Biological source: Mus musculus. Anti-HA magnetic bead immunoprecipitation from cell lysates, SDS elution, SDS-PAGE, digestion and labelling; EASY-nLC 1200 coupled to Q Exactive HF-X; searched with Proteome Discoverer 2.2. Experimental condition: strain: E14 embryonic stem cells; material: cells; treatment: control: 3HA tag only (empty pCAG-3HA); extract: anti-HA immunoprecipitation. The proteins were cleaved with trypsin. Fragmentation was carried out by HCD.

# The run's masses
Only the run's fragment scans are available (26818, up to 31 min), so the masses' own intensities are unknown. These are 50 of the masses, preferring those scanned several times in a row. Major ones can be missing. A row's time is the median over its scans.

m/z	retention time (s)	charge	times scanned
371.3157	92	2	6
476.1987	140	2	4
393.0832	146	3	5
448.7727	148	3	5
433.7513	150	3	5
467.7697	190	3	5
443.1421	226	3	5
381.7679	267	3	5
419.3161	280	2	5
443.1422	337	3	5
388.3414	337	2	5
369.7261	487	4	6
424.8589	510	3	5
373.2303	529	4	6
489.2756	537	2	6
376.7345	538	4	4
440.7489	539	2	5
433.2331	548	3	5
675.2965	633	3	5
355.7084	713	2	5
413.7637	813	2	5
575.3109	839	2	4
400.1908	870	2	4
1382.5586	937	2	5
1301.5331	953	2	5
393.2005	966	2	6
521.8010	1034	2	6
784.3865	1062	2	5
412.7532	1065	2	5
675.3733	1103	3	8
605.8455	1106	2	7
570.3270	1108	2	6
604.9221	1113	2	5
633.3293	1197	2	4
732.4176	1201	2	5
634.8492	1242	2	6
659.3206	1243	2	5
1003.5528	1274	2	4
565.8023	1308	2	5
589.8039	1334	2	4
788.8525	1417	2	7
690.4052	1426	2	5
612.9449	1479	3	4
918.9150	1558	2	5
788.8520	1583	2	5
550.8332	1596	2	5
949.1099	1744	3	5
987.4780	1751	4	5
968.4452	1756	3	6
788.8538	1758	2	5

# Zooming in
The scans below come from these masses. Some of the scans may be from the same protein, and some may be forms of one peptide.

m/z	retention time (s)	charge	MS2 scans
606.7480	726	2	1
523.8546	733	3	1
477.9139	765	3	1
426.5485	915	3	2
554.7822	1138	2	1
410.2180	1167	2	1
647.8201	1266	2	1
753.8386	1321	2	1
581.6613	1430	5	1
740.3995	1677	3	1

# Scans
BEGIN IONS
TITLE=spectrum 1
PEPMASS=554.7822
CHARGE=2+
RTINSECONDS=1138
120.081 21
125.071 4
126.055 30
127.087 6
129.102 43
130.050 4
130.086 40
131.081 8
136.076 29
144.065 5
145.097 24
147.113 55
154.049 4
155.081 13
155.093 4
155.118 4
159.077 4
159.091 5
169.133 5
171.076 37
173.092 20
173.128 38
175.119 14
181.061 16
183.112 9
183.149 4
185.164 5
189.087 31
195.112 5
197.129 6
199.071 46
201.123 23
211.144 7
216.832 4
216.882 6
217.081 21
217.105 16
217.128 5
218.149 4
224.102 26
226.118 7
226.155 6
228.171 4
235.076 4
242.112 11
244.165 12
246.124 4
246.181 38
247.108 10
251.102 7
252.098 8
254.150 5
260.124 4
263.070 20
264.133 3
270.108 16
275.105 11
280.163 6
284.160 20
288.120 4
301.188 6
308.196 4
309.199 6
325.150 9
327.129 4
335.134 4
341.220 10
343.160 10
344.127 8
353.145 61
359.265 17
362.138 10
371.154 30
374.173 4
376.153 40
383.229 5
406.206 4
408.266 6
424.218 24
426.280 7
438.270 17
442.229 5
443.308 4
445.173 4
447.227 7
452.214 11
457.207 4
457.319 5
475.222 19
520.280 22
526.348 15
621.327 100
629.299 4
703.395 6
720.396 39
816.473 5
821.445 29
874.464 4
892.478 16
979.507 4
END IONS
Marked peaks: y1 147.113, y2 246.181, y3 359.265, y4 520.280, y5 621.327, y6 720.396, y7 821.445, y8 892.478, y9 979.507, b2 217.081, b3 288.120, y1-H2O 129.102, y1-NH3 130.086, y2-H2O 228.171, y8-H2O 874.464, b2-H2O 199.071, b3-H2O 270.108, b4-H2O 371.154, a2 189.087, a3 260.124, int VTC[+58.0055]-H2O 344.127, int VTC[+58.0055] 362.138, int C[+58.0055]LV 374.173, int TC[+58.0055]L 376.153, int VTC[+58.0055]L 475.222
Plausible peptides:
- ESATVTC[+58.0055]LVK	90%

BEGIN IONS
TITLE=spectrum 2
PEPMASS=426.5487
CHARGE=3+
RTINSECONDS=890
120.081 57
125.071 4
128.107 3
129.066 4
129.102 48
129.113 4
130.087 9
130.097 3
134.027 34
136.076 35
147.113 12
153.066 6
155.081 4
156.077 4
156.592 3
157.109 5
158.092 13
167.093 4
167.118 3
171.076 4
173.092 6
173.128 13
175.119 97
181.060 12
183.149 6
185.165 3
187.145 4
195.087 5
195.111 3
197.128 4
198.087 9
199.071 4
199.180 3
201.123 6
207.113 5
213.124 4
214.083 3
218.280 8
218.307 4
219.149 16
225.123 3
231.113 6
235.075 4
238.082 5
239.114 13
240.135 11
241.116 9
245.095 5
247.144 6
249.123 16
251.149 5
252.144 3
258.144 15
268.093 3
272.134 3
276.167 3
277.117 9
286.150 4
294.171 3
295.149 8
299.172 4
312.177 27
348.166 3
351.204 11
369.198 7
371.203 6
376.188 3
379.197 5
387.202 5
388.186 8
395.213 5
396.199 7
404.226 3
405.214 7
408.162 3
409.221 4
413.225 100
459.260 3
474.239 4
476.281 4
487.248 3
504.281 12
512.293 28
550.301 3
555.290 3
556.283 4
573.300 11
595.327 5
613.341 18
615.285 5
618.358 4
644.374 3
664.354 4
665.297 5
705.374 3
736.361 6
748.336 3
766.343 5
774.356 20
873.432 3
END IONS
Marked peaks: y1 175.119, y2 312.177, y2++ 156.592, y3 413.225, y3++ 207.113, y4 512.293, y5 613.341, y6 774.356, y7 873.432, b2 258.144, b3 405.214, b4 504.281, b5 665.297, b6 766.343, y1-H2O 157.109, y1-NH3 158.092, y2-NH3 295.149, y3-H2O 395.213, y3-NH3 396.199, y5-H2O 595.327, b2-H2O 240.135, b2-NH3 241.116, b3-H2O 387.202, b3-NH3 388.186, b6-H2O 748.336, int TV-CO 173.128, int TV 201.123, int FV-CO 219.149, int TH 239.114, int FV 247.144, int EF-CO 249.123, int EF 277.117, int EFV 376.188, Imm-F 120.081, Imm-R 129.113
Plausible peptides:
- KEFVC[+58.0055]TVTHR	90%

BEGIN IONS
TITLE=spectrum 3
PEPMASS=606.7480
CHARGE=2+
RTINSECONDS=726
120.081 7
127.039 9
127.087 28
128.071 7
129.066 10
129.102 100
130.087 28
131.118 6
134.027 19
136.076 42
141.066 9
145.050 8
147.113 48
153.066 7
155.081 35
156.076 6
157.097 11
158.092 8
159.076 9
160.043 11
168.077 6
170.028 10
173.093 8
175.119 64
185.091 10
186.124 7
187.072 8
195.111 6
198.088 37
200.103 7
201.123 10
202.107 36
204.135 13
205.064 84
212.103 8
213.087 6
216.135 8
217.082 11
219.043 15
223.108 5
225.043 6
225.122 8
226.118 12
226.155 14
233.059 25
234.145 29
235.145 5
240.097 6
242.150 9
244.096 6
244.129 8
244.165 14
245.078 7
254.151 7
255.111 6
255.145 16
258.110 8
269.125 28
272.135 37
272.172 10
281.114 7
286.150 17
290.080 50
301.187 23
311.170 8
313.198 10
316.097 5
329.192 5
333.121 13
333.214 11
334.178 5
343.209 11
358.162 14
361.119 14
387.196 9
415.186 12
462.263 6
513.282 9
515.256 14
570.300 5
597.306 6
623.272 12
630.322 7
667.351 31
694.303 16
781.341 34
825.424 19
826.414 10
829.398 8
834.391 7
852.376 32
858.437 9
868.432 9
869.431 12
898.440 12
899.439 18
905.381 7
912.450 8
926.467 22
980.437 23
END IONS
Marked peaks: y1 147.113, y2 234.145, y3 333.214, y5 623.272, y6 694.303, y7 781.341, y8 852.376, y10 980.437, b2 233.059, b3 290.080, b4 361.119, y1-H2O 129.102, y1-NH3 130.087, y2-H2O 216.135, a2 205.064, a4 333.121, int GAA 200.103
Plausible peptides:
- AC[+58.0055]GAASAC[+58.0055]EVSK	90%

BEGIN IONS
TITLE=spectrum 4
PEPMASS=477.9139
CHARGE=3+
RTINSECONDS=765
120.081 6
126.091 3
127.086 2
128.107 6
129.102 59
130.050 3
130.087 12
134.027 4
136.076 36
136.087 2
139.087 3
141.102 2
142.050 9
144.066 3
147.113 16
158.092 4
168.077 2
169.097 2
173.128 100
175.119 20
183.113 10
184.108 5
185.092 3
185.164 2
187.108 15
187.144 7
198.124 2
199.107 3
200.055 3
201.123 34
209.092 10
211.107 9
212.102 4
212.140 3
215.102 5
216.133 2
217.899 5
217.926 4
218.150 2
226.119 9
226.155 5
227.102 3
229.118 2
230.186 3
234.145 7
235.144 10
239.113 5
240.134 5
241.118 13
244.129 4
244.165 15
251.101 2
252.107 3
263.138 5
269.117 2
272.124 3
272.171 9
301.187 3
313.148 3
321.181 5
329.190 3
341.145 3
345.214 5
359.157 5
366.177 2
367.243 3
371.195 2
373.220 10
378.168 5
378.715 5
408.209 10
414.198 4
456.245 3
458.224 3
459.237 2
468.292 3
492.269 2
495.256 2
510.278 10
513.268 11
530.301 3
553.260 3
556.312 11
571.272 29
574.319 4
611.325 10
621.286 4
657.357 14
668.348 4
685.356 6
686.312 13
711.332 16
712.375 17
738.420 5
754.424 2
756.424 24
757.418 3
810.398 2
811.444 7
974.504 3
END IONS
Marked peaks: y1 175.119, y2 272.171, y3 373.220, y4 510.278, y5 611.325, y6 712.375, y7 811.444, y8 974.504, b2 244.129, b3 359.157, b4 458.224, b5 621.286, y1-NH3 158.092, y4-H2O 492.269, b2-H2O 226.119, b2-NH3 227.102, b3-H2O 341.145, a2 216.133, Imm-Y 136.076
Plausible peptides:
- DKDVYVTTHTPR	99%

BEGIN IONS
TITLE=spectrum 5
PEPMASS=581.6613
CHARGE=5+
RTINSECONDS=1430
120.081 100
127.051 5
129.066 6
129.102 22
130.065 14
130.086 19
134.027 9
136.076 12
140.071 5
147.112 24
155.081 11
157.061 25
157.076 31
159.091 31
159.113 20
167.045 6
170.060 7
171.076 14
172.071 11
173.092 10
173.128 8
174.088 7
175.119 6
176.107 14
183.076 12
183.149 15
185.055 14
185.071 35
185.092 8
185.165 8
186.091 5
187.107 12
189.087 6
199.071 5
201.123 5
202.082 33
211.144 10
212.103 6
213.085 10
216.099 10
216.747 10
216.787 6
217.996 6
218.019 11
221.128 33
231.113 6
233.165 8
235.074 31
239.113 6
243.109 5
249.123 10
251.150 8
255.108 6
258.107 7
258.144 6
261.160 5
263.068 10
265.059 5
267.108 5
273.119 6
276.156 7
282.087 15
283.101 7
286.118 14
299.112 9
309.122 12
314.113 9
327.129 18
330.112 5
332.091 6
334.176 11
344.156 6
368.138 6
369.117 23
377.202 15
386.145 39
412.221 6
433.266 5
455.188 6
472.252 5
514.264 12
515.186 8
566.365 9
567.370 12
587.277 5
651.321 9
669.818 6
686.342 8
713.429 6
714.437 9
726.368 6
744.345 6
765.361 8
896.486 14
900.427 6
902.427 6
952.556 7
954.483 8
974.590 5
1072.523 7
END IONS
Marked peaks: no ion series assigned
Plausible peptides: no confident match

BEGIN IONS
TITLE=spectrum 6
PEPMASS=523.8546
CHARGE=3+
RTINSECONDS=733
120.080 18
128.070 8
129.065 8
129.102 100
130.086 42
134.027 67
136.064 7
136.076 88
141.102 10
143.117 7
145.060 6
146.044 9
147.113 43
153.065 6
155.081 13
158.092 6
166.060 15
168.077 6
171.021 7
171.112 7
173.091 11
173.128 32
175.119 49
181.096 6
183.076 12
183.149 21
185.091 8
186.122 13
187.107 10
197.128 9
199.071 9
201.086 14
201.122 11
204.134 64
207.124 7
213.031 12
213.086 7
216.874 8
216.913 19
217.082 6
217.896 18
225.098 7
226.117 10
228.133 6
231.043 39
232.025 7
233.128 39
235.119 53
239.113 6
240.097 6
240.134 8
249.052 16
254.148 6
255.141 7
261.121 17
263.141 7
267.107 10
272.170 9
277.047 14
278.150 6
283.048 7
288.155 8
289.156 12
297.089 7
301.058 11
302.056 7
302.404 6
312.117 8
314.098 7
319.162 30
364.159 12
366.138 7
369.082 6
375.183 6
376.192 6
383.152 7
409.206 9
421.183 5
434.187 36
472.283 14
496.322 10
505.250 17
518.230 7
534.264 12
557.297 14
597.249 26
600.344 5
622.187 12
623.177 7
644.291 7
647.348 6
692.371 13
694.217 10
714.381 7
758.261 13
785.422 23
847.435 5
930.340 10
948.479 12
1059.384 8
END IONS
Marked peaks: y1 147.113, y2 204.134, y3 319.162, y4 434.187, y5 597.249, y6 758.261, y8 930.340, y9 1059.384, b2 277.047, y1-H2O 129.102, y1-NH3 130.086, y2-H2O 186.122, y2-NH3 187.107, b5-H2O 622.187, a1 134.027, a2 249.052, int PHE 364.159, Imm-Y 136.076
Plausible peptides:
- C[+58.0055]DPHEATC[+58.0055]YDDGK	90%
Another precursor seems to contribute: PYANQPTVR (2+), giving y1 175.119, b2 261.121, y4 472.283, y5 600.344, y6 714.381, y7 785.422, y8 948.479

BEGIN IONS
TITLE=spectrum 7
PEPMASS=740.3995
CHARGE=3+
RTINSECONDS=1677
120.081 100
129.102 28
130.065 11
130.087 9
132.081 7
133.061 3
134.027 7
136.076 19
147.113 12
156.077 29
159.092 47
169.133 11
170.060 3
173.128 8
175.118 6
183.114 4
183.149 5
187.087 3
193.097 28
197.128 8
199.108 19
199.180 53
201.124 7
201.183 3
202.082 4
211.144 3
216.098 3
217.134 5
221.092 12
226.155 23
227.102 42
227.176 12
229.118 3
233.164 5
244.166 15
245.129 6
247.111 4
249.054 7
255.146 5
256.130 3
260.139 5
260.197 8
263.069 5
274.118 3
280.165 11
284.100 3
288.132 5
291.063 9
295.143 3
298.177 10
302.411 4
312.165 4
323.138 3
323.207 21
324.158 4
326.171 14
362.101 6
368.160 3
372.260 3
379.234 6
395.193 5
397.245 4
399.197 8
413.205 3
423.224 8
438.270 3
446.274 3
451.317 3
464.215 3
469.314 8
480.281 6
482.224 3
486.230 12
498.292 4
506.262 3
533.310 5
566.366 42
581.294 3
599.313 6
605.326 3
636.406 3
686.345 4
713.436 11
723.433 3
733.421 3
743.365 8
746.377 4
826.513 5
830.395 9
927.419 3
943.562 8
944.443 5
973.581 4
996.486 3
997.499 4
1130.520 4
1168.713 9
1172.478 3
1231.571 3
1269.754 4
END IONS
Marked peaks: y1 147.113, y2 260.197, y3 446.274, y4 533.310, y6 733.421, y8 943.562, y10 1168.713, y11 1269.754, b2 227.176, y1-H2O 129.102, y1-NH3 130.087, b10-H2O 1130.520, a2 199.180, int PKP 323.207, int C[+58.0055]EA 362.101, int TNFT 464.215, int PITVS 498.292, int PKPITV 636.406, Imm-F 120.081, Imm-W 159.092
Plausible peptides:
- LIC[+58.0055]EATNFTPKPITVSWLK	90%

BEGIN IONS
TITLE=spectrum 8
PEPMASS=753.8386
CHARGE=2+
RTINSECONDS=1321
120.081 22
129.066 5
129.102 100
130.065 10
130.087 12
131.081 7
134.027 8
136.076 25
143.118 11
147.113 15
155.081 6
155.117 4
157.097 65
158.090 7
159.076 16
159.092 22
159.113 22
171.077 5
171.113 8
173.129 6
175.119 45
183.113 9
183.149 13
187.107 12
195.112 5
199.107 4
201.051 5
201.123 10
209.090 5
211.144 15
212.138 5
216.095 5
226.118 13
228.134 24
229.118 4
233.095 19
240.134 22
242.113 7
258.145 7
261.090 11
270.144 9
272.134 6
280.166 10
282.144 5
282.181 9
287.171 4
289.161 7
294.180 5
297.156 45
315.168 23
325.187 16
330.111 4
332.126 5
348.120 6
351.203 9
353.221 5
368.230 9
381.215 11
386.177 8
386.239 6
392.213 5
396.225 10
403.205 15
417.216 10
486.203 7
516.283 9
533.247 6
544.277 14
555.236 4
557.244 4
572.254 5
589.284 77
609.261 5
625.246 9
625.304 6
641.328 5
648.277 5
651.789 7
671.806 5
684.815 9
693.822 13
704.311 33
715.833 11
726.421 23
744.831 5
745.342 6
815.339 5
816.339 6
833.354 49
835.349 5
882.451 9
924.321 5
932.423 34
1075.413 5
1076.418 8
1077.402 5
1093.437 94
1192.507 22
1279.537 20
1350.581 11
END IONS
Marked peaks: y1 175.119, y2 289.161, y3 403.205, y4 589.284, y5 704.311, y6 833.354, y7 932.423, y8 1093.437, y9 1192.507, y10 1279.537, y11 1350.581, b2 157.097, b3 228.134, b4 315.168, y1-NH3 158.090, y2-NH3 272.134, y3-NH3 386.177, y4-NH3 572.254, y6-H2O 815.339, y8-NH3 1076.418, b4-H2O 297.156, b5-H2O 396.225, b6-H2O 557.244, a2 129.102, a4 287.171, parent-H2O++ 744.831, int AS-CO 131.081, int VA-CO 143.118, int AS 159.076, int SV-CO 159.113, int VA 171.113, int SV 187.107, int VE-CO 201.123, int VE 229.118, int VC[+58.0055]-CO 233.095, int VAS-H2O 240.134, int VAS 258.145, int VC[+58.0055] 261.090, int SVC[+58.0055]-H2O 330.111, int SVC[+58.0055] 348.120, Imm-W 159.092
Plausible peptides:
- GVASVC[+58.0055]VEDWNNR	90%

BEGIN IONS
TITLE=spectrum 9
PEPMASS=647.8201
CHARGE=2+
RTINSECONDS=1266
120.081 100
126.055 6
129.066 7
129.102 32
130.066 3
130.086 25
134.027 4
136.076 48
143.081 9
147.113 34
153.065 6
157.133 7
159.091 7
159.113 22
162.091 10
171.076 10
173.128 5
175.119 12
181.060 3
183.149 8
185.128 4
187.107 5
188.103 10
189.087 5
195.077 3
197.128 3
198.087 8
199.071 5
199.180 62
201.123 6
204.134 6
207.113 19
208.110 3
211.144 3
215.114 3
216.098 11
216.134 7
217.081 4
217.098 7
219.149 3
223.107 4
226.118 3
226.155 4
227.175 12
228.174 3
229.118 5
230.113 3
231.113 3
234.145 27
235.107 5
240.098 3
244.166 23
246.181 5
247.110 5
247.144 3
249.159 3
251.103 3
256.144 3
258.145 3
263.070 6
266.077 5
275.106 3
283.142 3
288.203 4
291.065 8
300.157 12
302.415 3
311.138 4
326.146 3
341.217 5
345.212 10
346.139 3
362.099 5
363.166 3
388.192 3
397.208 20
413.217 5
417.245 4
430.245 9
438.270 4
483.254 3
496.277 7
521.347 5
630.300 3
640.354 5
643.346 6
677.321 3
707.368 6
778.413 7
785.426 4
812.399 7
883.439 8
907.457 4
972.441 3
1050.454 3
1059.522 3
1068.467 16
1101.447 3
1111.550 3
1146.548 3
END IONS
Compared with scan 7, this peptide measures about 924.55 Da lighter. The peaks in common include scan 7's b2 and y1. Moved by the same mass: scan 7's y10 to 244.166 (y2 here), y11 to 345.212 (y3 here).
Marked peaks: y1 147.113, y2 244.166, y3 345.212, y6 707.368, y7 778.413, y8 907.457, y9 1068.467, b2 227.175, b3 388.192, y1-H2O 129.102, y1-NH3 130.086, y2-H2O 226.155, y9-H2O 1050.454, a2 199.180, int C[+58.0055]EA 362.099, int TNF 363.166, Imm-F 120.081
Plausible peptides:
- LIC[+58.0055]EATNFTPK	85%

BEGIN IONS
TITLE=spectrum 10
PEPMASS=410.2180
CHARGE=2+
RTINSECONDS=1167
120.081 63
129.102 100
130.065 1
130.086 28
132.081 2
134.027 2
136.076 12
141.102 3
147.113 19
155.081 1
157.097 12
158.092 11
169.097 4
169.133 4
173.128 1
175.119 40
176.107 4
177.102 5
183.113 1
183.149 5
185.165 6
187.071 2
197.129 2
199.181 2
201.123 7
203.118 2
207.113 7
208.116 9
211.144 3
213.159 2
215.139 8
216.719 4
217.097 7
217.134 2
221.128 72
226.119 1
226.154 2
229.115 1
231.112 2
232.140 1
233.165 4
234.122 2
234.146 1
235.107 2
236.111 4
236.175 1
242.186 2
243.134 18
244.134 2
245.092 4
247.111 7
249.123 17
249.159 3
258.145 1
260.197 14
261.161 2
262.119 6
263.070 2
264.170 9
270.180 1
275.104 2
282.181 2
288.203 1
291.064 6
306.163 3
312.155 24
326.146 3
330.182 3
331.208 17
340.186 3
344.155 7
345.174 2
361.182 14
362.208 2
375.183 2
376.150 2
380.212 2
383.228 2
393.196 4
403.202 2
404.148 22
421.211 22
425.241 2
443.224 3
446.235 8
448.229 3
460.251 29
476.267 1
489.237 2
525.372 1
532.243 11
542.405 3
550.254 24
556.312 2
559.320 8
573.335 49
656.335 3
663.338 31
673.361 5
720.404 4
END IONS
Marked peaks: y1 147.113, y2 260.197, y3 421.211, y4 550.254, y5 663.338, b2 157.097, b3 270.180, y1-NH3 130.086, y3-H2O 403.202, y4-H2O 532.243, a2 129.102, a3 242.186, int IEC[+58.0055] 404.148
Plausible peptides:
- GVIEC[+58.0055]LK	90%

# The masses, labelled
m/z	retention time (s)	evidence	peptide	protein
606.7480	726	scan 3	AC[+58.0055]GAASAC[+58.0055]EVSK	Arhgap21
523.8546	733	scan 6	C[+58.0055]DPHEATC[+58.0055]YDDGK	Fn1
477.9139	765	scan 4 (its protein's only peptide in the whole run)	DKDVYVTTHTPR	Rnf4 (rests on one peptide)
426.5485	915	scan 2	KEFVC[+58.0055]TVTHR	Ighm
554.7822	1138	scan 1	ESATVTC[+58.0055]LVK	Ighm
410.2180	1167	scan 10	GVIEC[+58.0055]LK	Idh3b
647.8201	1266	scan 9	LIC[+58.0055]EATNFTPK	Ighm
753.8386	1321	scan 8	GVASVC[+58.0055]VEDWNNR	Ighm
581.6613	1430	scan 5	unknown	-
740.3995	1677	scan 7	LIC[+58.0055]EATNFTPKPITVSWLK	Ighm

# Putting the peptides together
- Scans 1, 2, 7, 8 and 9: 5 peptides of Immunoglobulin heavy constant mu (Ighm, P01872). These scans cover residues 133-151, 287-309 and 346-355 of its 454 residues.